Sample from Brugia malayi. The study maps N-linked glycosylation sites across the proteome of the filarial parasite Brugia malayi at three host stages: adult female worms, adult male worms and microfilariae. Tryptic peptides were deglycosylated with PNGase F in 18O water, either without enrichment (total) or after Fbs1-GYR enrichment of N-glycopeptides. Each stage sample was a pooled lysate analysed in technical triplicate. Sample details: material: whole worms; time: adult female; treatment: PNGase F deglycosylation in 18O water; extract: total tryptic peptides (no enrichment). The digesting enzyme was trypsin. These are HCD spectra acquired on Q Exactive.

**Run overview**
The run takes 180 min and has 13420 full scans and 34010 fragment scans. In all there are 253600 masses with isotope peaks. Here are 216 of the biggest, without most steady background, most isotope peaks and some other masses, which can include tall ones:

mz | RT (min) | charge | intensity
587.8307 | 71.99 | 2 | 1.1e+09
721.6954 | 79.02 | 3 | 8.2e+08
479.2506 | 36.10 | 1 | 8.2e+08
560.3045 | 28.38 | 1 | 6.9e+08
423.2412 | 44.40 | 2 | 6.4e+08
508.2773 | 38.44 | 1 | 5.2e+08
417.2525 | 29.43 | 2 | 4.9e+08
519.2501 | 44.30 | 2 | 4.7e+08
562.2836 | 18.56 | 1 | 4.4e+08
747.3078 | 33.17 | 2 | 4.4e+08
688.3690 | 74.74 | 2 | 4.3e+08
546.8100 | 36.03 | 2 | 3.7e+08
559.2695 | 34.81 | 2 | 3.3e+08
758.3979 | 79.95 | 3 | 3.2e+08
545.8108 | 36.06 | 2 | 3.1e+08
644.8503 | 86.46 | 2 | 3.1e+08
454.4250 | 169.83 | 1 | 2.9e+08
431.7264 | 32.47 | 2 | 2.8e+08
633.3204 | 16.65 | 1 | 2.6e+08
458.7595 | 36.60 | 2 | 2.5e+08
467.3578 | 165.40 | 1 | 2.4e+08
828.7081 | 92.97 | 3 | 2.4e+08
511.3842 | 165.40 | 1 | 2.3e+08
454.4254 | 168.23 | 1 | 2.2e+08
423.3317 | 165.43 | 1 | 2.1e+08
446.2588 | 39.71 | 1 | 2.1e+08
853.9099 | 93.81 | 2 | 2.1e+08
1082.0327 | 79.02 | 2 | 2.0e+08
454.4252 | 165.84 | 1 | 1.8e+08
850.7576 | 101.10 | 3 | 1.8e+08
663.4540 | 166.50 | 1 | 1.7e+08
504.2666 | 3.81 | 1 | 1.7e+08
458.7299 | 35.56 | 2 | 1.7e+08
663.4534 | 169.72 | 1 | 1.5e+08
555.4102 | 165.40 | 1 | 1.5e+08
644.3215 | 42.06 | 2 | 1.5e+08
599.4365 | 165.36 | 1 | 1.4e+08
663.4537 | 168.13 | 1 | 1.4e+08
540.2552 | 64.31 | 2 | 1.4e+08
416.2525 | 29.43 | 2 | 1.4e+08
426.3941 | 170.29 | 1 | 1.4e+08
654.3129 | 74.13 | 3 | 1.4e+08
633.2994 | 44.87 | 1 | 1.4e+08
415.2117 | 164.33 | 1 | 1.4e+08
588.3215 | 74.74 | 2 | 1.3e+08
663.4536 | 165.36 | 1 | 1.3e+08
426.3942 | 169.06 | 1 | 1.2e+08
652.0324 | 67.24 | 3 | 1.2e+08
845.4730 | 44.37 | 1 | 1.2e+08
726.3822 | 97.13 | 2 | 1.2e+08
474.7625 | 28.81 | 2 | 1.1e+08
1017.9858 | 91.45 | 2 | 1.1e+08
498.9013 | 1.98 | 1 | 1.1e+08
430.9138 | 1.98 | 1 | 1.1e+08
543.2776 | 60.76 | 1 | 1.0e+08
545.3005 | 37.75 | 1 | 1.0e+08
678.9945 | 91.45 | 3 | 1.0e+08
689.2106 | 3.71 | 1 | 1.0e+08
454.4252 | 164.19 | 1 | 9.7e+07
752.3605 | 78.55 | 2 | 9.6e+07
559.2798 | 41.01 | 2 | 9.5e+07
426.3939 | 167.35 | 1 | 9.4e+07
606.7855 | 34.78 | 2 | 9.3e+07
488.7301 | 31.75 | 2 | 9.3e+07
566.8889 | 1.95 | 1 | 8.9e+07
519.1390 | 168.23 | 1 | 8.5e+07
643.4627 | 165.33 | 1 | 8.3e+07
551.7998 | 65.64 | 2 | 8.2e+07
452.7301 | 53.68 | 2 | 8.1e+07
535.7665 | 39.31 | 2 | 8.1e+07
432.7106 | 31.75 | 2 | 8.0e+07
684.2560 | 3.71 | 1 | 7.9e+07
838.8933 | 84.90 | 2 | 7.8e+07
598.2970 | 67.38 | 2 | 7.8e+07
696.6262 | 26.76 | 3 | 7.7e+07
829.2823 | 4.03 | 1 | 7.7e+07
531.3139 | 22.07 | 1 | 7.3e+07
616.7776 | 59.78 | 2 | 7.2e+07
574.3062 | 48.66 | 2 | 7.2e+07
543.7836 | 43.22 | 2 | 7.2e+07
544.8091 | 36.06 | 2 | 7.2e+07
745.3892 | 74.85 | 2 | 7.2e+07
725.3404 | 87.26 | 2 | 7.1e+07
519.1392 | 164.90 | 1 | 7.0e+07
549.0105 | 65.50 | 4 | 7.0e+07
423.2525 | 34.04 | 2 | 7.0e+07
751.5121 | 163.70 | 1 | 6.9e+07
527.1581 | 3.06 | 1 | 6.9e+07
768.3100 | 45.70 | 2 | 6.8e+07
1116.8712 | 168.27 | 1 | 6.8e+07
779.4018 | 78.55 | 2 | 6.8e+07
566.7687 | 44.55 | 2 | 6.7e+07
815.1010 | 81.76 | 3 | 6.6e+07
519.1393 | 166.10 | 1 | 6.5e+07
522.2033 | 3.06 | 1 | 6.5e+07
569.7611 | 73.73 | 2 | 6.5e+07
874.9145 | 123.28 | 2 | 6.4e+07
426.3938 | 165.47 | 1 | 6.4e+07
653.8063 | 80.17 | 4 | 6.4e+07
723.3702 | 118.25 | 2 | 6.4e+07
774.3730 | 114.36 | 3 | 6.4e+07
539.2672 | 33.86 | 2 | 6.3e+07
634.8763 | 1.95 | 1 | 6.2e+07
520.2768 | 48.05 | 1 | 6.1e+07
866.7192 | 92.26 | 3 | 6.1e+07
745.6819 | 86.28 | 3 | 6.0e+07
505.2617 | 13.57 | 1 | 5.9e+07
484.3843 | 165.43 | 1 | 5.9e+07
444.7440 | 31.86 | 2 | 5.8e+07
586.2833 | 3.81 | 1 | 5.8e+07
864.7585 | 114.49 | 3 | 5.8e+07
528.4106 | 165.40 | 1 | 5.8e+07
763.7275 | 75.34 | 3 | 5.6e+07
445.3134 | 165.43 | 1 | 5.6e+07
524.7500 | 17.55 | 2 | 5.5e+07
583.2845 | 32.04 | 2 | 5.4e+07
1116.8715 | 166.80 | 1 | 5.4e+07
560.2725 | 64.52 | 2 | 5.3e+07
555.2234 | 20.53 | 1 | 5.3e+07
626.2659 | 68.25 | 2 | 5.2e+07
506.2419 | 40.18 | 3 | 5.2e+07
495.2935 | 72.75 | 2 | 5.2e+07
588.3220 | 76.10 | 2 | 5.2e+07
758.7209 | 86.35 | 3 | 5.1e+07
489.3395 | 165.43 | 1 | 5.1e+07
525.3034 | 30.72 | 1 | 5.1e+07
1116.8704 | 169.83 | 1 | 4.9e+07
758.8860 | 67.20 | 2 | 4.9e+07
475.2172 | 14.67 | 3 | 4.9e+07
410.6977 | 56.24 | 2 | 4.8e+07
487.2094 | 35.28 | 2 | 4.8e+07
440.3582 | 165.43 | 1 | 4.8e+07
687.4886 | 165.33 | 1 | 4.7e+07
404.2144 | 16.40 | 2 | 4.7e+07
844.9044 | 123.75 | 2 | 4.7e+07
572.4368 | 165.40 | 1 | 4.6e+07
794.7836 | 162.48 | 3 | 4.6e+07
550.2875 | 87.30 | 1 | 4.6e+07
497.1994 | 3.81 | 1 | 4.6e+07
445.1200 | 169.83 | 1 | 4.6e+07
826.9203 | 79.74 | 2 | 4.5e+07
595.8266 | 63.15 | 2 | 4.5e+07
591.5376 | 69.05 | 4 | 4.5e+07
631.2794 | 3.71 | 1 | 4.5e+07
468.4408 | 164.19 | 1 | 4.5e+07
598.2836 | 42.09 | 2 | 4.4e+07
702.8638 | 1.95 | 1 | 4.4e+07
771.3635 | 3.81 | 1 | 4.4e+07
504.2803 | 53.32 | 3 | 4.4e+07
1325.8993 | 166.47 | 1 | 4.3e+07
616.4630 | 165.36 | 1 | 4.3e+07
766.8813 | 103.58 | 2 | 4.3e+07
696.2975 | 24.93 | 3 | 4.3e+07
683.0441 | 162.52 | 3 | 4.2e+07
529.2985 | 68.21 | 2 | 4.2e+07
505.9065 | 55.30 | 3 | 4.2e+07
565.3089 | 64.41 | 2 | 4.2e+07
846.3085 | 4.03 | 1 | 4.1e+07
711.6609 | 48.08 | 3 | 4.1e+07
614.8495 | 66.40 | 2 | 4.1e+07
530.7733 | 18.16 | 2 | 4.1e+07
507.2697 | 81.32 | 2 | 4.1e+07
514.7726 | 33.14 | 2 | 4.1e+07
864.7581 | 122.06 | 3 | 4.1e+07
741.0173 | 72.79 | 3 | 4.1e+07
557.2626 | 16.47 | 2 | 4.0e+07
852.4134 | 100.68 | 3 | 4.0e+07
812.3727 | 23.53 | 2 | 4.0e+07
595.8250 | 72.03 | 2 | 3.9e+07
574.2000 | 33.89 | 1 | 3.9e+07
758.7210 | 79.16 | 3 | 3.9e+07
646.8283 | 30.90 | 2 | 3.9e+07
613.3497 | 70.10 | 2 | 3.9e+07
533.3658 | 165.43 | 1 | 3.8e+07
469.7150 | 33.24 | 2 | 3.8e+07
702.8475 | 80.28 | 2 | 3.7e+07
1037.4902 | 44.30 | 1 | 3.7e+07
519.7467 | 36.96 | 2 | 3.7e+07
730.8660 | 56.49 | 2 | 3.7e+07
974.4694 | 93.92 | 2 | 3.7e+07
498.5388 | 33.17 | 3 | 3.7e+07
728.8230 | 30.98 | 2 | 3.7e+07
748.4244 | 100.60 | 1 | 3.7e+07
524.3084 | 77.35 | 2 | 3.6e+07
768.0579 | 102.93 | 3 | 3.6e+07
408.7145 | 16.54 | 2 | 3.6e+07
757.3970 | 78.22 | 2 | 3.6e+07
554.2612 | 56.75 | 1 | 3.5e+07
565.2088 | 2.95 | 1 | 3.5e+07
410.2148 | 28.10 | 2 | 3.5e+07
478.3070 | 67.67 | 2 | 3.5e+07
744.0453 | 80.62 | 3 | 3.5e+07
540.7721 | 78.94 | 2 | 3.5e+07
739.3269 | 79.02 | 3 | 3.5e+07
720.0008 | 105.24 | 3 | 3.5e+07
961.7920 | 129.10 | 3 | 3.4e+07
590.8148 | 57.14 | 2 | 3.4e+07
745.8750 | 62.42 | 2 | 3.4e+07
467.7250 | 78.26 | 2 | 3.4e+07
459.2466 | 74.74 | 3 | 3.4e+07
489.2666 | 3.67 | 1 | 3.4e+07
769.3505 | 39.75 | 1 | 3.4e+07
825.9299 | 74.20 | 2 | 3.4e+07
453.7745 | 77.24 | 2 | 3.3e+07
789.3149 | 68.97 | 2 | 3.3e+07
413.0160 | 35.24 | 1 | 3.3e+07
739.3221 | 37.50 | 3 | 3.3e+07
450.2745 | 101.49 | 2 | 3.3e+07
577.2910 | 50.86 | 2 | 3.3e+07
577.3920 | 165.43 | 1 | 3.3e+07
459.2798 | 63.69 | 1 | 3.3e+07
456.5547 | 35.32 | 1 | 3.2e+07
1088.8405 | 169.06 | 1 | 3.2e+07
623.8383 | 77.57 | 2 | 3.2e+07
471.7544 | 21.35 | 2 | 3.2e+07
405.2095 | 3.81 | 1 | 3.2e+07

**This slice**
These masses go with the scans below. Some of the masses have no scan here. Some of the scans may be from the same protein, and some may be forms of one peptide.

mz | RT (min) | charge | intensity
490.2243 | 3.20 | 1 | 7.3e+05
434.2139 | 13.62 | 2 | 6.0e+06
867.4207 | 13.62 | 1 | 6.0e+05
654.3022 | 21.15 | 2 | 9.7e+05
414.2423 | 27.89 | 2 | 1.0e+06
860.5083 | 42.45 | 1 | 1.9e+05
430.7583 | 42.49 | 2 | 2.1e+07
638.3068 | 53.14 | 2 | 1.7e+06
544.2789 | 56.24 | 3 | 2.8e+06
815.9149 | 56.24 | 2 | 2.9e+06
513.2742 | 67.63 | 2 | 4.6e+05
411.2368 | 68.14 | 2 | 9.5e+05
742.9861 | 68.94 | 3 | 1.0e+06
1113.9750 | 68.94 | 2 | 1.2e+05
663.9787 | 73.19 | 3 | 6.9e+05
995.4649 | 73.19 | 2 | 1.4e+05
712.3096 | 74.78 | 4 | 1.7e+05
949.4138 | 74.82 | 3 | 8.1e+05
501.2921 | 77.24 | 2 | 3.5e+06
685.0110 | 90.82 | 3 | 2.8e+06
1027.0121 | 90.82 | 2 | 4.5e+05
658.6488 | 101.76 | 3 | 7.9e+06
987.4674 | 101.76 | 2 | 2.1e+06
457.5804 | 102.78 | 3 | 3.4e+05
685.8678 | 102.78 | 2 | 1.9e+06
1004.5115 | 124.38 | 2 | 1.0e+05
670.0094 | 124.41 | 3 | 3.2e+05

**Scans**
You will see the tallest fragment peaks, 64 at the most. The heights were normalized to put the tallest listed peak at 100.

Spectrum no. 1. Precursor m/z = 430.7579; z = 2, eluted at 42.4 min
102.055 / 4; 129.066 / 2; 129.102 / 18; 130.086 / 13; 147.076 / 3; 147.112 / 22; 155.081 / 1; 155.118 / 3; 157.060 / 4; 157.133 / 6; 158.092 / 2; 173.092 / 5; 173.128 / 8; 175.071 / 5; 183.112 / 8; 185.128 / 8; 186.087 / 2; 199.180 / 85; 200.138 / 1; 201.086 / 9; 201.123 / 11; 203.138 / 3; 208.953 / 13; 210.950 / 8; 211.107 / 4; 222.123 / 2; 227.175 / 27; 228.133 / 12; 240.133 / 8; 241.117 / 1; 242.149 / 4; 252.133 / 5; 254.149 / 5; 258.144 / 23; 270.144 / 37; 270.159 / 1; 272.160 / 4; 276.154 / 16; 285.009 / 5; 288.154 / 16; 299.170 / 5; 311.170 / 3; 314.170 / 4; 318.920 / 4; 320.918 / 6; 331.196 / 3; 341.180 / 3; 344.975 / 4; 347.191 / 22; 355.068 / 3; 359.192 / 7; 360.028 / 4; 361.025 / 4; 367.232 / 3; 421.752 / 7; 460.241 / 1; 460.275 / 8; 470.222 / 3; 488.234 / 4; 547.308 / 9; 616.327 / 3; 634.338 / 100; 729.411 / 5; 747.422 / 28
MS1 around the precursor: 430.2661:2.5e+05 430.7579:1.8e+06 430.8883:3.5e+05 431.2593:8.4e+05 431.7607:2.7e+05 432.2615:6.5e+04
Fragment ions: {"147.112": "y1+ +K", "276.154": "y2+ +E", "347.191": "y3+ +A", "460.275": "y4+ +L", "547.308": "y5+ +S", "634.338": "y6+ +S", "747.422": "y7+ +L", "227.175": "b2+ +IL", "129.102": "y1-H2O+", "130.086": "y1-NH3+", "258.144": "y2-H2O+", "616.327": "y6-H2O+", "729.411": "y7-H2O+", "199.180": "a2+", "421.752": "parent-H2O++", "147.076": "SS-CO internal", "157.060": "SS-H2O internal", "157.133": "LA-CO internal", "173.092": "AE-CO internal", "173.128": "LS-CO internal", "175.071": "SS internal", "183.112": "LS-H2O internal", "185.128": "LA internal", "201.086": "AE internal", "201.123": "LS internal", "254.149": "SLA-H2O internal", "270.144": "LSS-H2O internal", "272.160": "SLA internal", "288.154": "LSS internal", "314.170": "LAE internal", "359.192": "SSLA internal", "102.055": "E immonium"}
Sequence: ILSSLAEK (high, 99%)
Source protein: Bm3738 (Bm1_42885, A0A0H5S9V5)

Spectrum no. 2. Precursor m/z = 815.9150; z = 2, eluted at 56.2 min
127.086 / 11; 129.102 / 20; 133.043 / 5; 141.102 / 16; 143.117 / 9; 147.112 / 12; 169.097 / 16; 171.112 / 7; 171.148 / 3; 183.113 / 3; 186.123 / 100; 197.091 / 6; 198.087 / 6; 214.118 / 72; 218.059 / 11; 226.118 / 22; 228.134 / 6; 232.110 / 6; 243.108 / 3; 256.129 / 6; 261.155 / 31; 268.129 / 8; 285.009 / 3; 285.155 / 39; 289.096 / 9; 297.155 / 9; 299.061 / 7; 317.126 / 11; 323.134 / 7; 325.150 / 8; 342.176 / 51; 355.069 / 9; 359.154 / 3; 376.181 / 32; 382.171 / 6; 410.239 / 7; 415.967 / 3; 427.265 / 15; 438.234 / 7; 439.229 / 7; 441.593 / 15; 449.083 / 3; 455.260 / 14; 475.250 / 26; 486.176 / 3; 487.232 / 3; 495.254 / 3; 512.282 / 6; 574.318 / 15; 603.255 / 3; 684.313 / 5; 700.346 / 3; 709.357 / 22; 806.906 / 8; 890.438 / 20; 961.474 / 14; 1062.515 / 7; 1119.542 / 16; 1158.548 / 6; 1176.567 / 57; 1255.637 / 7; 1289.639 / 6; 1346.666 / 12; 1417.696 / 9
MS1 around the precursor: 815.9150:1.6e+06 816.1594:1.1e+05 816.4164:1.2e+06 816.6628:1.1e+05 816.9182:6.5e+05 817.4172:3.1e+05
Fragment ions: {"147.112": "y1+ +K", "261.155": "y2+ +N", "376.181": "y3+ +D", "475.250": "y4+ +V", "574.318": "y5+ +V", "890.438": "y8+ +GC(+57.02)V", "961.474": "y9+ +A", "1062.515": "y10+ +T", "1119.542": "y11+ +G", "1176.567": "y12+ +G", "1289.639": "y13+ +I", "1346.666": "y14+ +G", "1417.696": "y15+ +A", "709.357": "y15++", "214.118": "b2+ +NV", "285.155": "b3+ +A", "342.176": "b4+ +G", "455.260": "b5+ +I", "512.282": "b6+ +G", "1255.637": "b14+", "129.102": "y1-H2O+", "359.154": "y3-NH3+", "1158.548": "y12-H2O+", "700.346": "y15-H2O++", "197.091": "b2-NH3+", "268.129": "b3-NH3+", "325.150": "b4-NH3+", "438.234": "b5-NH3+", "495.254": "b6-NH3+", "186.123": "a2+", "427.265": "a5+", "806.906": "parent-H2O++", "143.117": "VA-CO internal", "171.112": "VA internal", "218.059": "GC(+57.02) internal", "228.134": "VAG internal", "289.096": "AGC(+57.02) internal", "317.126": "GC(+57.02)V internal", "133.043": "C(cam) immonium"}
Sequence: NVAGIGGTAGC(+57.02)VVVDNK (high, 99%)
Source protein: Bm3738 (Bm1_42885, A0A0H5S9V5)

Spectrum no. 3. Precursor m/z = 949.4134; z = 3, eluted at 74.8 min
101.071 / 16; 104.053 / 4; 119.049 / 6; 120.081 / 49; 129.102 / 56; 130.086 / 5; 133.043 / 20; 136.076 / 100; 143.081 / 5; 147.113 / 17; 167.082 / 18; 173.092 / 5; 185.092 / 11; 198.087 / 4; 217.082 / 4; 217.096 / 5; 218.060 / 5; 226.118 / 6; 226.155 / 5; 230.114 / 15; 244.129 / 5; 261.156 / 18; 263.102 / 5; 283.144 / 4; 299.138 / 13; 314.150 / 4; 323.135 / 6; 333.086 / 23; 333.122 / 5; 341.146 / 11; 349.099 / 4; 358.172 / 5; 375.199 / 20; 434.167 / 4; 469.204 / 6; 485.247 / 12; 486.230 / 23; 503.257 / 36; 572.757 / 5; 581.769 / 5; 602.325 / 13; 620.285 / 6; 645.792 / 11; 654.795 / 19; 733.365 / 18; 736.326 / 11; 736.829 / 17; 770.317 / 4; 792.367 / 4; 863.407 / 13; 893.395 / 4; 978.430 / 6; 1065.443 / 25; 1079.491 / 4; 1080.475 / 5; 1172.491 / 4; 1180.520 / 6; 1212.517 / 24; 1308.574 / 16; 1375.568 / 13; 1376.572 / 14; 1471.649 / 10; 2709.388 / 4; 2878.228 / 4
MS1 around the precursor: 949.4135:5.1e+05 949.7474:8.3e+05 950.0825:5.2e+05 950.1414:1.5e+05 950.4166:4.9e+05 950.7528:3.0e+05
Fragment ions: {"147.113": "y1+ +K", "261.156": "y2+ +N", "375.199": "y3+ +N", "503.257": "y4+ +Q", "602.325": "y5+ +V", "733.365": "y6+ +M", "893.395": "y7+ +C(+57.02)", "1065.443": "y9+ +DG", "1212.517": "y10+ +F", "1375.568": "y11+ +Y", "226.155": "b2+ +KP", "620.285": "b5+ +SFC(+57.02)", "792.367": "b7+ +TA", "863.407": "b8+ +A", "978.430": "b9+ +D", "1079.491": "b10+ +T", "1180.520": "b11+ +T", "1308.574": "b12+ +Q", "654.795": "b12++", "1471.649": "b13+ +Y", "736.326": "b13++", "1172.491": "b20++", "129.102": "y1-H2O+", "130.086": "y1-NH3+", "244.129": "y2-NH3+", "358.172": "y3-NH3+", "485.247": "y4-H2O+", "486.230": "y4-NH3+", "581.769": "b11-H2O++", "645.792": "b12-H2O++", "143.081": "AA internal", "167.082": "PS-H2O internal", "173.092": "TA internal", "185.092": "PS internal", "217.082": "DT internal", "218.060": "GC(+57.02) internal", "230.114": "TQ internal", "263.102": "FD internal", "333.086": "DGC(+57.02) internal", "333.122": "C(+57.02)TA internal", "349.099": "GC(+57.02)M internal", "101.071": "Q immonium", "104.053": "M immonium", "120.081": "F immonium", "133.043": "C(cam) immonium", "136.076": "Y immonium", "736.829": "b13++ 13C", "1376.572": "y11+ 13C"}
Sequence: KPSFC(+57.02)TAADTTQYYFDGC(+57.02)MVQNNK (high, 99%)
Source protein: Bm3738 (Bm1_42885, A0A0H5S9V5)

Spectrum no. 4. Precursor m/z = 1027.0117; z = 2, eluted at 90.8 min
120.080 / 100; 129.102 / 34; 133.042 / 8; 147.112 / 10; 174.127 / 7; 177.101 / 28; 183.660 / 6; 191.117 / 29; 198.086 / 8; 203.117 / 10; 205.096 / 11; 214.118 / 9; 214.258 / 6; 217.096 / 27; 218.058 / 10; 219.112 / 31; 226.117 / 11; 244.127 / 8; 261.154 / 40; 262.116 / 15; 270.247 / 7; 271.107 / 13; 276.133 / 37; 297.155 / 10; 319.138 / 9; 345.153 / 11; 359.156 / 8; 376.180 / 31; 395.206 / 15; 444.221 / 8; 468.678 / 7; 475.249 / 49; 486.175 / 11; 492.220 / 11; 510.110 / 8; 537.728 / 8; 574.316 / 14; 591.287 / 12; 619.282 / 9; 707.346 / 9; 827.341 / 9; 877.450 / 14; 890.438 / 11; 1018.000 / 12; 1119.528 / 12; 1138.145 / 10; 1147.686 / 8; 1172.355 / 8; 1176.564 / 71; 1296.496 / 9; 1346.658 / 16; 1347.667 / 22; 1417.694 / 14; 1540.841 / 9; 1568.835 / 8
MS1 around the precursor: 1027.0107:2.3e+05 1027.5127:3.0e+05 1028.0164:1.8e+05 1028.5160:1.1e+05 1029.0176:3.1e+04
Compared with scan 2, the neutral mass is about 422.19 Da heavier. Shared peaks include that scan's y2+, y3+, y4+, y5+, y8+, y12+, y14+ and y15+. Shifted by that mass: scan 2's b3+ to 707.346 (b7+ here), b5+ to 877.450 (b9+ here).
Fragment ions: {"147.112": "y1+ +K", "261.154": "y2+ +N", "376.180": "y3+ +D", "475.249": "y4+ +V", "574.316": "y5+ +V", "890.438": "y8+ +GC(+57.02)V", "1176.564": "y12+", "1346.658": "y14+ +GI", "1417.694": "y15+ +A", "219.112": "b2+ +FA", "276.133": "b3+ +G", "707.346": "b7+", "877.450": "b9+ +GI", "129.102": "y1-H2O+", "244.127": "y2-NH3+", "359.156": "y3-NH3+", "619.282": "b6-NH3+", "191.117": "a2+", "1018.000": "parent-H2O++", "177.101": "GF-CO internal", "205.096": "GF internal", "214.118": "NV internal", "218.058": "GC(+57.02) internal", "262.116": "FN internal", "319.138": "GFN internal", "120.080": "F immonium", "133.042": "C(cam) immonium", "1347.667": "y14+ 13C"}
Sequence: FAGFNVAGIGGTAGC(+57.02)VVVDNK (high, 99%)
Source protein: Bm3738 (Bm1_42885, A0A0H5S9V5)

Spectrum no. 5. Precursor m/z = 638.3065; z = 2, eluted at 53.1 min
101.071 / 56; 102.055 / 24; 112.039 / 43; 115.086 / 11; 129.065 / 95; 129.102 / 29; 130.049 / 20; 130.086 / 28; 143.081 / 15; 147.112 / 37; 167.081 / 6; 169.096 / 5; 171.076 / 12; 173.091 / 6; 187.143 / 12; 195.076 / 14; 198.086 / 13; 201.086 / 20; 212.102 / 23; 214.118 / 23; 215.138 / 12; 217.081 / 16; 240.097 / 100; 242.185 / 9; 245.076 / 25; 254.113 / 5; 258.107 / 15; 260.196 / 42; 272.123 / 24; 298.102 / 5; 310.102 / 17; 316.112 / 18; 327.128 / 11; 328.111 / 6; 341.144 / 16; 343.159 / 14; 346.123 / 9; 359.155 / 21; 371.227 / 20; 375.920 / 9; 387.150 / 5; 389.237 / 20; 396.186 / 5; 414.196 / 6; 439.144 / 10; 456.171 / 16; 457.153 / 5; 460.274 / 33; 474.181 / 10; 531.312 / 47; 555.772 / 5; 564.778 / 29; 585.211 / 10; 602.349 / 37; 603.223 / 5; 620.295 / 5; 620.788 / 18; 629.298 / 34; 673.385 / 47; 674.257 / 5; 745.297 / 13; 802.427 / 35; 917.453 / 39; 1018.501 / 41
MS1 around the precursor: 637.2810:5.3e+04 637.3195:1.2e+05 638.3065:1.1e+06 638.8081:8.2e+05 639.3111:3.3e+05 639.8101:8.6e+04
Fragment ions: {"147.112": "y1+ +K", "260.196": "y2+ +L", "389.237": "y3+ +E", "460.274": "y4+ +A", "531.312": "y5+ +A", "602.349": "y6+ +A", "673.385": "y7+ +A", "802.427": "y8+ +E", "917.453": "y9+ +D", "1018.501": "y10+ +T", "130.049": "b1+ +(+42.01)-S", "258.107": "b2+ +Q", "359.155": "b3+ +T", "474.181": "b4+ +D", "603.223": "b5+ +E", "674.257": "b6+ +A", "745.297": "b7+ +A", "129.102": "y1-H2O+", "130.086": "y1-NH3+", "242.185": "y2-H2O+", "371.227": "y3-H2O+", "564.778": "y11-H2O++", "240.097": "b2-H2O+", "341.144": "b3-H2O+", "456.171": "b4-H2O+", "457.153": "b4-NH3+", "585.211": "b5-H2O+", "102.055": "a1+", "629.298": "parent-H2O++", "115.086": "AA-CO internal", "143.081": "AA internal", "173.091": "EA-CO internal", "201.086": "EA internal", "214.118": "AAA internal", "217.081": "TD internal", "245.076": "DE internal", "254.113": "EAA-H2O internal", "272.123": "EAA internal", "298.102": "DEA-H2O internal", "316.112": "DEA internal", "328.111": "TDE-H2O internal", "343.159": "EAAA internal", "346.123": "TDE internal", "387.150": "DEAA internal", "101.071": "Q immonium"}
Sequence: (+42.01)-SQTDEAAAAELK (high, 99%)
Source protein: 40S ribosomal protein S15 (bma-rps-15, A0A0J9Y5J8)

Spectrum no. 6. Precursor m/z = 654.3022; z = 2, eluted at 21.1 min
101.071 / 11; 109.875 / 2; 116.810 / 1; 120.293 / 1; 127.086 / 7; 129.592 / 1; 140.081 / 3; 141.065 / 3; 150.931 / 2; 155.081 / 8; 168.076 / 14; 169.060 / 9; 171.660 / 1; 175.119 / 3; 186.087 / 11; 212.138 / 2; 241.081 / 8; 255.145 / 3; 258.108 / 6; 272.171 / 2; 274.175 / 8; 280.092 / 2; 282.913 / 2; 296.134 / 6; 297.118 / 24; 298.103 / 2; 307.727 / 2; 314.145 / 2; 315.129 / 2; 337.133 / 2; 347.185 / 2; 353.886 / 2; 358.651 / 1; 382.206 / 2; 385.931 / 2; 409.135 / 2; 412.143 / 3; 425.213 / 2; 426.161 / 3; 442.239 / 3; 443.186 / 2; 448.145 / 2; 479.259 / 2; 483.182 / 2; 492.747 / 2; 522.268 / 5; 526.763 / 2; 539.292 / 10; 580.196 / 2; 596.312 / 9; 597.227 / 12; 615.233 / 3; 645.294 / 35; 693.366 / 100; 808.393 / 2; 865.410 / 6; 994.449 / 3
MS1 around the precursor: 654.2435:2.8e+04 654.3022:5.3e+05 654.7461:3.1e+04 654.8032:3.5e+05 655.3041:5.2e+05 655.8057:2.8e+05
Fragment ions: {"175.119": "y1+ +R", "272.171": "y2+ +P", "442.239": "y4+ +P(+15.99)G", "539.292": "y5+ +P", "596.312": "y6+ +G", "693.366": "y7+ +P", "347.185": "y7++", "808.393": "y8+ +D", "865.410": "y9+ +G", "994.449": "y10+ +E", "186.087": "b2+ +QG", "314.145": "b3+ +Q", "443.186": "b4+ +E", "615.233": "b6+ +GD", "255.145": "y2-NH3+", "425.213": "y4-NH3+", "522.268": "y5-NH3+", "168.076": "b2-H2O+", "169.060": "b2-NH3+", "296.134": "b3-H2O+", "297.118": "b3-NH3+", "426.161": "b4-NH3+", "483.182": "b5-NH3+", "597.227": "b6-H2O+", "101.071": "a1+", "645.294": "parent-H2O++", "127.086": "PG-CO internal", "155.081": "PG internal", "258.108": "QE internal", "315.129": "GQE internal"}
Sequence: QGQEGDPGPP(+15.99)GPR (medium, 75%)
Source protein: Bm9359 (Bm9359, A0A0J9YC28), if the peptide is right

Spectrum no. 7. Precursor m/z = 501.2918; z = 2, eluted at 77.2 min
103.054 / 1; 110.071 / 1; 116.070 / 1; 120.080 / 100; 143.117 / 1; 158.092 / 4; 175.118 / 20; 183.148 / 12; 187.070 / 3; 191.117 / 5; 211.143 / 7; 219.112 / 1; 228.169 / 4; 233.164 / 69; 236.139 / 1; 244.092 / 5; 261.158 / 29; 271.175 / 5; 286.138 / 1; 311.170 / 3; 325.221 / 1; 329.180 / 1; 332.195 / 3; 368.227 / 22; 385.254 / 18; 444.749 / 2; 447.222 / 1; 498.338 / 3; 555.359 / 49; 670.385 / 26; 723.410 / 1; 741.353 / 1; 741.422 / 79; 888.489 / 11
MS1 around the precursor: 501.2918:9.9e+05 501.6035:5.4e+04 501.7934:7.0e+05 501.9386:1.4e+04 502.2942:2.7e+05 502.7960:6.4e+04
Fragment ions: {"175.118": "y1+ +R", "385.254": "y3+ +PL", "498.338": "y4+ +L", "555.359": "y5+ +G", "670.385": "y6+ +N(+0.98)", "741.422": "y7+ +A", "888.489": "y8+ +F", "444.749": "y8++", "261.158": "b2+ +LF", "332.195": "b3+ +A", "447.222": "b4+ +N(+0.98)", "158.092": "y1-NH3+", "271.175": "y2-NH3+", "368.227": "y3-NH3+", "233.164": "a2+", "183.148": "LP-CO internal", "187.070": "AN(+0.98) internal", "191.117": "FA-CO internal", "211.143": "LP internal", "219.112": "FA internal", "244.092": "AN(+0.98)G internal", "286.138": "N(+0.98)GL internal", "120.080": "F immonium"}
Sequence: LFAN(+0.98)GLPLR (high, 99%)
Source protein: Bm3738 (Bm1_42885, A0A0H5S9V5)

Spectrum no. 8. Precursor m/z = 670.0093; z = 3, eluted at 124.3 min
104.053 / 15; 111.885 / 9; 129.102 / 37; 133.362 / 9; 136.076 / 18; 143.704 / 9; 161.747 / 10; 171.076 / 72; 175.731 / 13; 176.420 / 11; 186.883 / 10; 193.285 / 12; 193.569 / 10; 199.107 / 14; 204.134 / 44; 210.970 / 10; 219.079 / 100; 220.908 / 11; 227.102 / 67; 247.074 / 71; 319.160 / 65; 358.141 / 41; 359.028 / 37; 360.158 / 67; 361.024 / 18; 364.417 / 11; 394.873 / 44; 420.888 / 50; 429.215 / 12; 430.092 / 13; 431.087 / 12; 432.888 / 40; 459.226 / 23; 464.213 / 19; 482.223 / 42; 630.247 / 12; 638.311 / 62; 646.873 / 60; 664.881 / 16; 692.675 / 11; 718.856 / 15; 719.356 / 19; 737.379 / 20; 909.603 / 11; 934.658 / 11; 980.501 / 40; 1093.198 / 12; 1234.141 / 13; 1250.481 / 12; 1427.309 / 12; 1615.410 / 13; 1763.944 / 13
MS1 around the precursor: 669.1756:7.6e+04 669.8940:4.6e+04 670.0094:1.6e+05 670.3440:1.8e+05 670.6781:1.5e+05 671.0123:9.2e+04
Fragment ions: {"204.134": "y2+ +GK", "319.160": "y3+ +N(+0.98)", "482.223": "y4+ +Y", "638.311": "y6+ +GV", "737.379": "y7+ +V", "980.501": "y10+ +GSV", "718.856": "y14++", "247.074": "b2+ +DM", "360.158": "b3+ +I", "459.226": "b4+ +V", "129.102": "y1-H2O+", "464.213": "y4-H2O+", "219.079": "a2+", "199.107": "PE-CO internal", "227.102": "PE internal", "358.141": "PEM internal", "104.053": "M immonium", "136.076": "Y immonium", "719.356": "y14++ 13C"}
Sequence: DMIVLPEMVGSVVGVYN(+0.98)GK (high, 99%)
Source protein: 40S ribosomal protein S15 (bma-rps-15, A0A0J9Y5J8)

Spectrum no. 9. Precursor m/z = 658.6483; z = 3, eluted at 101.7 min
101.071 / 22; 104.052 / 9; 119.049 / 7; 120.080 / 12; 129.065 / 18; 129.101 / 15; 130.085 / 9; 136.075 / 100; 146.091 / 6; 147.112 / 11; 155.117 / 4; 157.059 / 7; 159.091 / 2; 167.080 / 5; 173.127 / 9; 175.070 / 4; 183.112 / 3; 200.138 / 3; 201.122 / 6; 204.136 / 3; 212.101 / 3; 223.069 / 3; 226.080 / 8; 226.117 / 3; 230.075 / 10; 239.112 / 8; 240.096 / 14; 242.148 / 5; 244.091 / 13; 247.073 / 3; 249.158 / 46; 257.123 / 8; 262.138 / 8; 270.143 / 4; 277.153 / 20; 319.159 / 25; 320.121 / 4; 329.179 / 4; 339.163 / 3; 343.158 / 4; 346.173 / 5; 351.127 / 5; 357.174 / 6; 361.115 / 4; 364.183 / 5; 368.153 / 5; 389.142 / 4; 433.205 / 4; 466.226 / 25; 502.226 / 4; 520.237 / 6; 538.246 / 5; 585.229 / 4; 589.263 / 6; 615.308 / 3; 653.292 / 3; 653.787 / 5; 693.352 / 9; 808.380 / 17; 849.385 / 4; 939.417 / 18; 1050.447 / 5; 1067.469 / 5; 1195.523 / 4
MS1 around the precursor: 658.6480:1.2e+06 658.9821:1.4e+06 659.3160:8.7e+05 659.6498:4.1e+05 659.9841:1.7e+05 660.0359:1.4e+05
Fragment ions: {"147.112": "y1+ +K", "262.138": "y2+ +D", "319.159": "y3+ +G", "466.226": "y4+ +F", "693.352": "y6+ +NL", "808.380": "y7+ +D", "939.417": "y8+ +M", "1067.469": "y9+ +Q", "1195.523": "y10+ +Q", "849.385": "y15++", "277.153": "b2+ +YL", "364.183": "b3+ +S", "538.246": "b5+ +SS", "129.101": "y1-H2O+", "130.085": "y1-NH3+", "1050.447": "y9-NH3+", "589.263": "y10-H2O++", "653.292": "y11-H2O++", "653.787": "y11-NH3++", "346.173": "b3-H2O+", "433.205": "b4-H2O+", "520.237": "b5-H2O+", "249.158": "a2+", "157.059": "SS-H2O internal", "173.127": "LS-CO internal", "175.070": "SS internal", "183.112": "LS-H2O internal", "201.122": "LS internal", "230.075": "DN internal", "242.148": "IQ internal", "247.073": "MD internal", "257.123": "QQ internal", "320.121": "FGD internal", "329.179": "SIQ internal", "343.158": "DNL internal", "361.115": "MDN internal", "101.071": "Q immonium", "104.052": "M immonium", "120.080": "F immonium", "136.075": "Y immonium"}
Sequence: YLSSSIQQQMDNLFGDK (high, 99%)
Source protein: Bm3738 (Bm1_42885, A0A0H5S9V5)

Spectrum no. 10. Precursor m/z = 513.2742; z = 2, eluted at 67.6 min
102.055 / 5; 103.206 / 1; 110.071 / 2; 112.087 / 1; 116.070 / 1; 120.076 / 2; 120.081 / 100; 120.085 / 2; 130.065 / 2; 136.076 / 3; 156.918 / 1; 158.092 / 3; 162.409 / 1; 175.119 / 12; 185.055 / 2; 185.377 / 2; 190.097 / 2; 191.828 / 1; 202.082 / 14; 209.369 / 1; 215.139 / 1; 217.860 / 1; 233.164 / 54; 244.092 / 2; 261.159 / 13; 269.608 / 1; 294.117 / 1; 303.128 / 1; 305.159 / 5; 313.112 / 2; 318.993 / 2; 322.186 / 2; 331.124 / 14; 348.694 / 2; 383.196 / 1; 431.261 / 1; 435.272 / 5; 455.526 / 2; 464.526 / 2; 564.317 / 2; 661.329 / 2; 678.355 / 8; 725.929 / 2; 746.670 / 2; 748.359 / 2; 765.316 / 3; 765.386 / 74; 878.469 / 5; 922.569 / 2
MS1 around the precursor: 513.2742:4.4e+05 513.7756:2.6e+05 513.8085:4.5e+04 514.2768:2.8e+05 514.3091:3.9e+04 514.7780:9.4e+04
Fragment ions: {"175.119": "y1+ +R", "322.186": "y2+ +F", "435.272": "y3+ +I", "564.317": "y4+ +E", "678.355": "y5+ +N", "765.386": "y6+ +S", "383.196": "y6++", "878.469": "y7+ +I", "261.159": "b2+ +FI", "158.092": "y1-NH3+", "305.159": "y2-NH3+", "661.329": "y5-NH3+", "748.359": "y6-NH3+", "233.164": "a2+", "202.082": "SN internal", "244.092": "NE internal", "313.112": "SNE-H2O internal", "331.124": "SNE internal", "102.055": "E immonium", "112.087": "R-NH3 immonium", "120.081": "F immonium"}
Sequence: FISNEIFR (high, 99%)
Source protein: NTF2-related export protein (bma-ran-4, A0A0J9XUC7)

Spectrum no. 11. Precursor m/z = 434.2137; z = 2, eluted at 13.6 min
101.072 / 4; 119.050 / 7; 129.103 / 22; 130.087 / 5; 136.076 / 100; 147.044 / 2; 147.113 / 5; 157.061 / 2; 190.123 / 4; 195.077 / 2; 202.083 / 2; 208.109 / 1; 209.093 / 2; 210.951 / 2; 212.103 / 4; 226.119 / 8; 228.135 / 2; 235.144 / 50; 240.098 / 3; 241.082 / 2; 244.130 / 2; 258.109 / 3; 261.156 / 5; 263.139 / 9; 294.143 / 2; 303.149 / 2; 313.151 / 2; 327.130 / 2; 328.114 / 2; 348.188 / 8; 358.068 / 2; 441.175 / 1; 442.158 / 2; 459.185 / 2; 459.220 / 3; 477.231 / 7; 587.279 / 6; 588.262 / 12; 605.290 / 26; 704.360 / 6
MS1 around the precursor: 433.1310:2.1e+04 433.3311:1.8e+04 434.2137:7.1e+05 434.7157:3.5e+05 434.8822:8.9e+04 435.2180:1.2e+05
Fragment ions: {"147.113": "y1+ +K", "261.156": "y2+ +N", "348.188": "y3+ +S", "477.231": "y4+ +E", "605.290": "y5+ +Q", "303.149": "y5++", "704.360": "y6+ +V", "263.139": "b2+ +YV", "129.103": "y1-H2O+", "130.087": "y1-NH3+", "244.130": "y2-NH3+", "459.220": "y4-H2O+", "587.279": "y5-H2O+", "588.262": "y5-NH3+", "294.143": "y5-H2O++", "235.144": "a2+", "202.083": "SN internal", "228.135": "VQ internal", "240.098": "QE-H2O internal", "258.109": "QE internal", "459.185": "QESN internal", "101.072": "Q immonium", "136.076": "Y immonium"}
Sequence: YVQESNK (high, 99%)
Source protein: Bm3738 (Bm1_42885, A0A0H5S9V5)

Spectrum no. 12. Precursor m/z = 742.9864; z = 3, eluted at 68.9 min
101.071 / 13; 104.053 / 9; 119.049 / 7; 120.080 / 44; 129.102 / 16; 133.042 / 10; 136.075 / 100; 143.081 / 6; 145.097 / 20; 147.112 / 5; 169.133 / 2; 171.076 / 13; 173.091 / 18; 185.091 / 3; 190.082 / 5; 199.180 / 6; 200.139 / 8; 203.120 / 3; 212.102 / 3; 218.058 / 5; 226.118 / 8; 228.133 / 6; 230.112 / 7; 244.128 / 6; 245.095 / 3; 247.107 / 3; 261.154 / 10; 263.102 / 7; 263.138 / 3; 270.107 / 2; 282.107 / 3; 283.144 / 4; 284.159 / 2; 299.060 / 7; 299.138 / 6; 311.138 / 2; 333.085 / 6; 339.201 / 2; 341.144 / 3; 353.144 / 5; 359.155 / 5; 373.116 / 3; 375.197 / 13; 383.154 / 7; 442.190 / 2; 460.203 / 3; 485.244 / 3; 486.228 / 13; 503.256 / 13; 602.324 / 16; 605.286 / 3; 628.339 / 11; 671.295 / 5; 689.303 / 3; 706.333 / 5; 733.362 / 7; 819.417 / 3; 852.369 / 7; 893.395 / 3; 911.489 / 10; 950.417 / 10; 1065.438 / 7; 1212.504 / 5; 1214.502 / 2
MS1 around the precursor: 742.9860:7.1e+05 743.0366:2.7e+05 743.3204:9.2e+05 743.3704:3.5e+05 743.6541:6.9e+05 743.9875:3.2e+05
Compared with scan 3, this peptide measures about 619.28 Da lighter. Shared peaks include scan 3's y2+, y3+, y4+, y5+, y6+, y7+, y9+ and y10+. Shifted by that mass: that scan's b7+ to 173.091 (b2+ here), b8+ to 244.128 (b3+ here), b9+ to 359.155 (b4+ here), b10+ to 460.203 (b5+ here), b12+ to 689.303 (b7+ here).
Fragment ions: {"147.112": "y1+ +K", "261.154": "y2+ +N", "375.197": "y3+ +N", "503.256": "y4+ +Q", "602.324": "y5+ +V", "733.362": "y6+ +M", "893.395": "y7+ +C(+57.02)", "950.417": "y8+ +G", "1065.438": "y9+ +D", "1212.504": "y10+ +F", "173.091": "b2+ +TA", "244.128": "b3+ +A", "359.155": "b4+ +D", "460.203": "b5+ +T", "689.303": "b7+ +TQ", "852.369": "b8+ +Y", "129.102": "y1-H2O+", "485.244": "y4-H2O+", "486.228": "y4-NH3+", "226.118": "b3-H2O+", "341.144": "b4-H2O+", "442.190": "b5-H2O+", "671.295": "b7-H2O+", "145.097": "a2+", "143.081": "AA internal", "200.139": "VQ-CO internal", "212.102": "TQ-H2O internal", "218.058": "GC(+57.02) internal", "228.133": "VQ internal", "230.112": "TQ internal", "263.102": "FD internal", "283.144": "YF-CO internal", "311.138": "YF internal", "333.085": "DGC(+57.02) internal", "101.071": "Q immonium", "104.053": "M immonium", "120.080": "F immonium", "133.042": "C(cam) immonium", "136.075": "Y immonium"}
Sequence: TAADTTQYYFDGC(+57.02)MVQNNK (high, 99%)
Source protein: Bm3738 (Bm1_42885, A0A0H5S9V5)

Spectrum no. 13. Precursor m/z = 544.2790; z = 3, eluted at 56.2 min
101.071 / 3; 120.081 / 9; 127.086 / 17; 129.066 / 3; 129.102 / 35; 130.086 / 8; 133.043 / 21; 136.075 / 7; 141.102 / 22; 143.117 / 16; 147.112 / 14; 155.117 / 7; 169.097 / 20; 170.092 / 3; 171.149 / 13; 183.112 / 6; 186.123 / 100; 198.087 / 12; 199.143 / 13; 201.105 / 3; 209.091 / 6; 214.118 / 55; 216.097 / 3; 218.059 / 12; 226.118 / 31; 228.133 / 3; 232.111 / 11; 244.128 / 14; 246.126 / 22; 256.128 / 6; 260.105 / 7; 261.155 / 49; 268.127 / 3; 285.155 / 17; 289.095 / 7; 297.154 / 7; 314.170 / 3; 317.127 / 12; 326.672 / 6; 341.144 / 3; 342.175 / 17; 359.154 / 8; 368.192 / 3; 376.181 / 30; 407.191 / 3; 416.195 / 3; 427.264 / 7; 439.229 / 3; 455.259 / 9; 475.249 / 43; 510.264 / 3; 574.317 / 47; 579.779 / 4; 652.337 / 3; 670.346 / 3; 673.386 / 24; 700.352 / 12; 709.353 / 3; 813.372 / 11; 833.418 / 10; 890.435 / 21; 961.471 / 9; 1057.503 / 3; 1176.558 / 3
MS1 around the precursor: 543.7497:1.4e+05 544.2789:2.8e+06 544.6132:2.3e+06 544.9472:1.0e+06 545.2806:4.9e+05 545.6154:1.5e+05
Same neutral mass as scan 2, in a different charge state and at about the same time. Shared peaks include scan 2's y2+, y3+, y4+, y5+, y8+, y9+, y12+ and y15++.
Fragment ions: {"147.112": "y1+ +K", "261.155": "y2+ +N", "376.181": "y3+ +D", "475.249": "y4+ +V", "574.317": "y5+ +V", "673.386": "y6+ +V", "833.418": "y7+ +C(+57.02)", "890.435": "y8+ +G", "961.471": "y9+ +A", "1176.558": "y12+ +GGT", "709.353": "y15++ +AGI", "214.118": "b2+ +NV", "285.155": "b3+ +A", "342.175": "b4+ +G", "455.259": "b5+ +I", "670.346": "b8+ +GGT", "1057.503": "b12+", "129.102": "y1-H2O+", "130.086": "y1-NH3+", "244.128": "y2-NH3+", "359.154": "y3-NH3+", "579.779": "y12-H2O++", "700.352": "y15-H2O++", "268.127": "b3-NH3+", "652.337": "b8-H2O+", "186.123": "a2+", "427.264": "a5+", "101.071": "AG-CO internal", "129.066": "AG internal", "171.149": "VV-CO internal", "198.087": "GGT-H2O internal", "199.143": "VV internal", "216.097": "GGT internal", "218.059": "GC(+57.02) internal", "228.133": "VAG internal", "232.111": "C(+57.02)V-CO internal", "260.105": "C(+57.02)V internal", "289.095": "AGC(+57.02) internal", "314.170": "VVD internal", "317.127": "GC(+57.02)V internal", "416.195": "GC(+57.02)VV internal", "133.043": "C(cam) immonium"}
Sequence: NVAGIGGTAGC(+57.02)VVVDNK (high, 99%)
Source protein: Bm3738 (Bm1_42885, A0A0H5S9V5)

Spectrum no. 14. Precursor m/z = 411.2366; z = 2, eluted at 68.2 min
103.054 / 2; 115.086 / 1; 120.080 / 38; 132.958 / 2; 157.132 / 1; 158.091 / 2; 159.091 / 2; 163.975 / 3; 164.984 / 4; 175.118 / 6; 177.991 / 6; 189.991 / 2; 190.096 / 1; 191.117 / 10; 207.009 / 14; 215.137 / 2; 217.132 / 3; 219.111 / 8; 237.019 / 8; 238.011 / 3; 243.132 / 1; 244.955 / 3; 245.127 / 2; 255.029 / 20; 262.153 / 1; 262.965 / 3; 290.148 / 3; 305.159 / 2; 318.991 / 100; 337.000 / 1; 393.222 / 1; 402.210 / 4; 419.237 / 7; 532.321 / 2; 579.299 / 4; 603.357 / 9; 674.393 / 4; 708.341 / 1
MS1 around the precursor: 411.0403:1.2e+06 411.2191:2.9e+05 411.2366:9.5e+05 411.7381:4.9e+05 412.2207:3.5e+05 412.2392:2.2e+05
Fragment ions: {"175.118": "y1+ +R", "419.237": "y3+ +PF", "532.321": "y4+ +L", "603.357": "y5+ +A", "674.393": "y6+ +A", "219.111": "b2+ +FA", "290.148": "b3+ +A", "158.091": "y1-NH3+", "305.159": "y2-NH3+", "402.210": "y3-NH3+", "191.117": "a2+", "262.153": "a3+", "120.080": "F immonium"}
Sequence: FAALPFR (high, 99%)
Source protein: NTF2-related export protein (bma-ran-4, A0A0J9XUC7)

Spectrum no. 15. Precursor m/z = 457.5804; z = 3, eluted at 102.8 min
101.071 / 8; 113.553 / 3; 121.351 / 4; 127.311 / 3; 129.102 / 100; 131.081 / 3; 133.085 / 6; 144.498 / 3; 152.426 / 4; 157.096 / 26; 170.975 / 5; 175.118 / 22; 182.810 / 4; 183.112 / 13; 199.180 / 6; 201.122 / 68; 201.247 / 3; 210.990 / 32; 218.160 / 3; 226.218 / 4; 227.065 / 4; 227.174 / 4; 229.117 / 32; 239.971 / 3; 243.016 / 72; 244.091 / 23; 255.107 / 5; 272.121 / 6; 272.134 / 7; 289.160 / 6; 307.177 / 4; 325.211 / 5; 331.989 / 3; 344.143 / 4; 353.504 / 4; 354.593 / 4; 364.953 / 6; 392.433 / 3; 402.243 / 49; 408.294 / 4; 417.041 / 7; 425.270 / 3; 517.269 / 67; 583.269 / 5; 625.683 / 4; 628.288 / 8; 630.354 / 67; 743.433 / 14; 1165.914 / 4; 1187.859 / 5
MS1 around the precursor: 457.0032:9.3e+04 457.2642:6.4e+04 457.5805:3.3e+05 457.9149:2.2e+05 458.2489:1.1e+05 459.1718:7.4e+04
Fragment ions: {"175.118": "y1+ +R", "289.160": "y2+ +N", "402.243": "y3+ +L", "517.269": "y4+ +D", "630.354": "y5+ +L", "743.433": "y6+ +L", "157.096": "b2+ +GV", "272.121": "b3+ +D", "628.288": "b6+ +LDQ", "272.134": "y2-NH3+", "129.102": "a2+", "199.180": "LL-CO internal", "201.122": "DL-CO internal", "227.174": "LL internal", "229.117": "DL internal", "244.091": "DQ internal", "344.143": "DLD internal", "101.071": "Q immonium"}
Sequence: GVDLDQLLDLNR (high, 99%)
Source protein: 40S ribosomal protein S15 (bma-rps-15, A0A0J9Y5J8)

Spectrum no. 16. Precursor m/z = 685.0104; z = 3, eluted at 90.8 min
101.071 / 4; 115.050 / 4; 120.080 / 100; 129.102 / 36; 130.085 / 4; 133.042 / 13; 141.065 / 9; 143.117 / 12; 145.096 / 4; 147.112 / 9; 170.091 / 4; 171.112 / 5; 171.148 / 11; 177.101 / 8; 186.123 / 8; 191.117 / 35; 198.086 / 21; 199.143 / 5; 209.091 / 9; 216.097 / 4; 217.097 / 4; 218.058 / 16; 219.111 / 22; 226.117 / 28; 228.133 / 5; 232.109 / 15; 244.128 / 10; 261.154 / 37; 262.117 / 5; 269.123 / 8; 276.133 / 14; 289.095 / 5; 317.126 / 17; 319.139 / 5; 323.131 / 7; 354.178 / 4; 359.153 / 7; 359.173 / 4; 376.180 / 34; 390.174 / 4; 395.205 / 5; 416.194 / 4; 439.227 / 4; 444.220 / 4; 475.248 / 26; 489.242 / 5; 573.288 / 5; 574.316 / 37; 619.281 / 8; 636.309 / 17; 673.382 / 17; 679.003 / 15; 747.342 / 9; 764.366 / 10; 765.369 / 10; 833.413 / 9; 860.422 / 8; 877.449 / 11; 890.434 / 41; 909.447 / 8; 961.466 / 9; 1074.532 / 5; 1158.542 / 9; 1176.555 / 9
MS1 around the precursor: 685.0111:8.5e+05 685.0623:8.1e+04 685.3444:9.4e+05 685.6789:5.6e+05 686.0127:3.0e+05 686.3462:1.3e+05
The same neutral mass as scan 4, at another charge and at about the same time. The peaks in common include scan 4's b9+, y1+, y2+, y3+, y4+, y5+, y8+ and y12+.
Fragment ions: {"147.112": "y1+ +K", "261.154": "y2+ +N", "376.180": "y3+ +D", "475.248": "y4+ +V", "574.316": "y5+ +V", "673.382": "y6+ +V", "833.413": "y7+ +C(+57.02)", "890.434": "y8+ +G", "961.466": "y9+ +A", "1176.555": "y12+ +GGT", "219.111": "b2+ +FA", "276.133": "b3+ +G", "636.309": "b6+ +FNV", "764.366": "b8+ +AG", "877.449": "b9+ +I", "129.102": "y1-H2O+", "130.085": "y1-NH3+", "244.128": "y2-NH3+", "359.153": "y3-NH3+", "1158.542": "y12-H2O+", "909.447": "y19-NH3++", "619.281": "b6-NH3+", "747.342": "b8-NH3+", "860.422": "b9-NH3+", "1074.532": "b12-H2O+", "191.117": "a2+", "679.003": "parent-H2O+++", "115.050": "GG internal", "143.117": "VA-CO internal", "171.112": "VA internal", "171.148": "VV-CO internal", "198.086": "GGT-H2O internal", "199.143": "VV internal", "216.097": "GGT internal", "218.058": "GC(+57.02) internal", "228.133": "VAG internal", "262.117": "FN internal", "289.095": "AGC(+57.02) internal", "317.126": "GC(+57.02)V internal", "319.139": "GFN internal", "359.173": "C(+57.02)VV internal", "390.174": "AGFN internal", "416.194": "GC(+57.02)VV internal", "120.080": "F immonium", "133.042": "C(cam) immonium"}
Sequence: FAGFNVAGIGGTAGC(+57.02)VVVDNK (high, 99%)
Source protein: Bm3738 (Bm1_42885, A0A0H5S9V5)

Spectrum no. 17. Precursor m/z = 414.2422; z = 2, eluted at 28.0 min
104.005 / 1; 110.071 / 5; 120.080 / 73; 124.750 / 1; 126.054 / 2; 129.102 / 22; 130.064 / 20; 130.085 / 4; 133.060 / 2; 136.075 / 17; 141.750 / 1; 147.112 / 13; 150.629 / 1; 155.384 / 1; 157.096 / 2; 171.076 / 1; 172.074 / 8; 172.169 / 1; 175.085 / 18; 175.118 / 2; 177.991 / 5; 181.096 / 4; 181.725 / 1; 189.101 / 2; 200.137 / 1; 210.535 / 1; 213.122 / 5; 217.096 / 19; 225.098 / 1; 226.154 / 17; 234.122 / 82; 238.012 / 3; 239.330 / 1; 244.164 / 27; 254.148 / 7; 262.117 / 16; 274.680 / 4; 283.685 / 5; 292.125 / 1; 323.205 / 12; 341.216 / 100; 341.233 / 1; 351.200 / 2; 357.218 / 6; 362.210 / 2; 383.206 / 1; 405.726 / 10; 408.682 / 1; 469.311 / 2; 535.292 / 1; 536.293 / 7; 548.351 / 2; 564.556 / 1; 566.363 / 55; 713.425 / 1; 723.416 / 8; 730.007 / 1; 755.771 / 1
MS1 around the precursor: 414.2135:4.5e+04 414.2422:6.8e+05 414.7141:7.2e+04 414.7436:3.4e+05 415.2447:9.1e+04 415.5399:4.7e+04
Fragment ions: {"147.112": "y1+ +K", "244.164": "y2+ +P", "341.216": "y3+ +P", "469.311": "y4+ +K", "566.363": "y5+ +P", "283.685": "y5++", "713.425": "y6+ +F", "357.218": "y6++", "262.117": "b2+ +NF", "129.102": "y1-H2O+", "130.085": "y1-NH3+", "226.154": "y2-H2O+", "323.205": "y3-H2O+", "234.122": "a2+", "405.726": "parent-NH3++", "120.080": "F immonium"}
Sequence: NFPKPPK (high, 99%)
Source protein: Bm3738 (Bm1_42885, A0A0H5S9V5)

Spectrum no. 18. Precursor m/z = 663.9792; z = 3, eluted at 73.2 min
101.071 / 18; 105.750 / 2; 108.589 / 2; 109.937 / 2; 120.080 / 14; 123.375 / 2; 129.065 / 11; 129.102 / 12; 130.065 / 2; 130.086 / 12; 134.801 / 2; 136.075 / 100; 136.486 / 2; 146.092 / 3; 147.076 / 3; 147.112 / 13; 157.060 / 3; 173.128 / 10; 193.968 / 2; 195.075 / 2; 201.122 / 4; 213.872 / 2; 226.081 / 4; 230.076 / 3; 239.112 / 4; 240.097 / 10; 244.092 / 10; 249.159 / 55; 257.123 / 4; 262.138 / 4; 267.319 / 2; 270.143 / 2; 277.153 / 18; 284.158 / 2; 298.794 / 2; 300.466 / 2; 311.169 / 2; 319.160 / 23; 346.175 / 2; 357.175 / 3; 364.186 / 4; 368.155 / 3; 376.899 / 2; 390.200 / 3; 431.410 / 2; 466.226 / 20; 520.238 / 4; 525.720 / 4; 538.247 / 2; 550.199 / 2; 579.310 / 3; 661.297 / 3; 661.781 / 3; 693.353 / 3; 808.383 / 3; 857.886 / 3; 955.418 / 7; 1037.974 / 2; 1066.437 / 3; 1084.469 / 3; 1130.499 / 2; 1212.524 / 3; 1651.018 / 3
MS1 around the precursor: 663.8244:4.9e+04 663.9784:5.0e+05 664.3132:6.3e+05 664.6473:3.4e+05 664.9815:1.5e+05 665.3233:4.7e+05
Against scan 9, this peptide measures about 15.99 Da heavier. Shared peaks include that scan's b3+, b5+, y1+, y2+, y3+, y4+, y6+ and y7+. Moved by the same mass: scan 9's y8+ to 955.418.
Fragment ions: {"147.112": "y1+ +K", "262.138": "y2+ +D", "319.160": "y3+ +G", "466.226": "y4+ +F", "579.310": "y5+ +L", "693.353": "y6+ +N", "808.383": "y7+ +D", "955.418": "y8+ +M(+15.99)", "277.153": "b2+ +YL", "364.186": "b3+ +S", "538.247": "b5+ +SS", "129.102": "y1-H2O+", "130.086": "y1-NH3+", "1066.437": "y9-NH3+", "661.297": "y11-H2O++", "661.781": "y11-NH3++", "346.175": "b3-H2O+", "520.238": "b5-H2O+", "249.159": "a2+", "173.128": "LS-CO internal", "201.122": "LS internal", "230.076": "DN internal", "257.123": "QQ internal", "101.071": "Q immonium", "120.080": "F immonium", "136.075": "Y immonium"}
Sequence: YLSSSIQQQM(+15.99)DNLFGDK (high, 99%)
Source protein: Bm3738 (Bm1_42885, A0A0H5S9V5)

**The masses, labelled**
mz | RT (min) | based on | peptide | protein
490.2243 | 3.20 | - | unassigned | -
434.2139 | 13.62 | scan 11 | YVQESNK | Bm3738 (A0A0H5S9V5)
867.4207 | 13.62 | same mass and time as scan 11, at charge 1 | YVQESNK | Bm3738 (A0A0H5S9V5)
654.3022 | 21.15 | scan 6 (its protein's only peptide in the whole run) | QGQEGDPGPP(+15.99)GPR (uncertain) | Bm9359 (A0A0J9YC28), if the peptide is right (rests on one peptide)
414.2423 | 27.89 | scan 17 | NFPKPPK | Bm3738 (A0A0H5S9V5)
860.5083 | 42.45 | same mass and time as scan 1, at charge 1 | ILSSLAEK | Bm3738 (A0A0H5S9V5)
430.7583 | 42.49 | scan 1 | ILSSLAEK | Bm3738 (A0A0H5S9V5)
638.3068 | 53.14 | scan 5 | (+42.01)-SQTDEAAAAELK | bma-rps-15
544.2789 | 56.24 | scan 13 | NVAGIGGTAGC(+57.02)VVVDNK | Bm3738 (A0A0H5S9V5)
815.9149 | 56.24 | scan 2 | NVAGIGGTAGC(+57.02)VVVDNK | Bm3738 (A0A0H5S9V5)
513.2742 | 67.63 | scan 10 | FISNEIFR | bma-ran-4
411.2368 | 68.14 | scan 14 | FAALPFR | bma-ran-4
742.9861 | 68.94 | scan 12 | TAADTTQYYFDGC(+57.02)MVQNNK | Bm3738 (A0A0H5S9V5)
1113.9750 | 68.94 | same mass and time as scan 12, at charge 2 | TAADTTQYYFDGC(+57.02)MVQNNK | Bm3738 (A0A0H5S9V5)
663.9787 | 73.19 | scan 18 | YLSSSIQQQM(+15.99)DNLFGDK | Bm3738 (A0A0H5S9V5)
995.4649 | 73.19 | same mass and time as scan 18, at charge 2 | YLSSSIQQQM(+15.99)DNLFGDK | Bm3738 (A0A0H5S9V5)
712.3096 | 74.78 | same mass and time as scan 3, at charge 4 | KPSFC(+57.02)TAADTTQYYFDGC(+57.02)MVQNNK | Bm3738 (A0A0H5S9V5)
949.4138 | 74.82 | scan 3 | KPSFC(+57.02)TAADTTQYYFDGC(+57.02)MVQNNK | Bm3738 (A0A0H5S9V5)
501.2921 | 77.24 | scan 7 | LFAN(+0.98)GLPLR | Bm3738 (A0A0H5S9V5)
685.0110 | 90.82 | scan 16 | FAGFNVAGIGGTAGC(+57.02)VVVDNK | Bm3738 (A0A0H5S9V5)
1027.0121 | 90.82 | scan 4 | FAGFNVAGIGGTAGC(+57.02)VVVDNK | Bm3738 (A0A0H5S9V5)
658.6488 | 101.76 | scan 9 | YLSSSIQQQMDNLFGDK | Bm3738 (A0A0H5S9V5)
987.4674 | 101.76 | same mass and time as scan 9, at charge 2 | YLSSSIQQQMDNLFGDK | Bm3738 (A0A0H5S9V5)
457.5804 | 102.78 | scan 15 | GVDLDQLLDLNR | bma-rps-15
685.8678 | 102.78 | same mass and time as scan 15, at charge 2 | GVDLDQLLDLNR | bma-rps-15
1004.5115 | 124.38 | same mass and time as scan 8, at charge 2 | DMIVLPEMVGSVVGVYN(+0.98)GK | bma-rps-15
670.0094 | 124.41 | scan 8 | DMIVLPEMVGSVVGVYN(+0.98)GK | bma-rps-15

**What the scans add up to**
- Scans 1, 2, 3, 4, 7, 9, 11, 12, 13, 16, 17 and 18: 9 peptides of Bm3738 (Bm1_42885, A0A0H5S9V5). These scans cover residues 27-56, 69-75, 103-141 and 173-189 of its 233 residues.
- Scans 5, 8 and 15: 3 peptides of 40S ribosomal protein S15 (bma-rps-15, A0A0J9Y5J8). These scans cover residues 2-13, 25-36 and 88-106 of its 151 residues.
- Scans 10 and 14: 2 peptides of NTF2-related export protein (bma-ran-4, A0A0J9XUC7). These scans cover residues 62-68 and 119-126 of its 132 residues.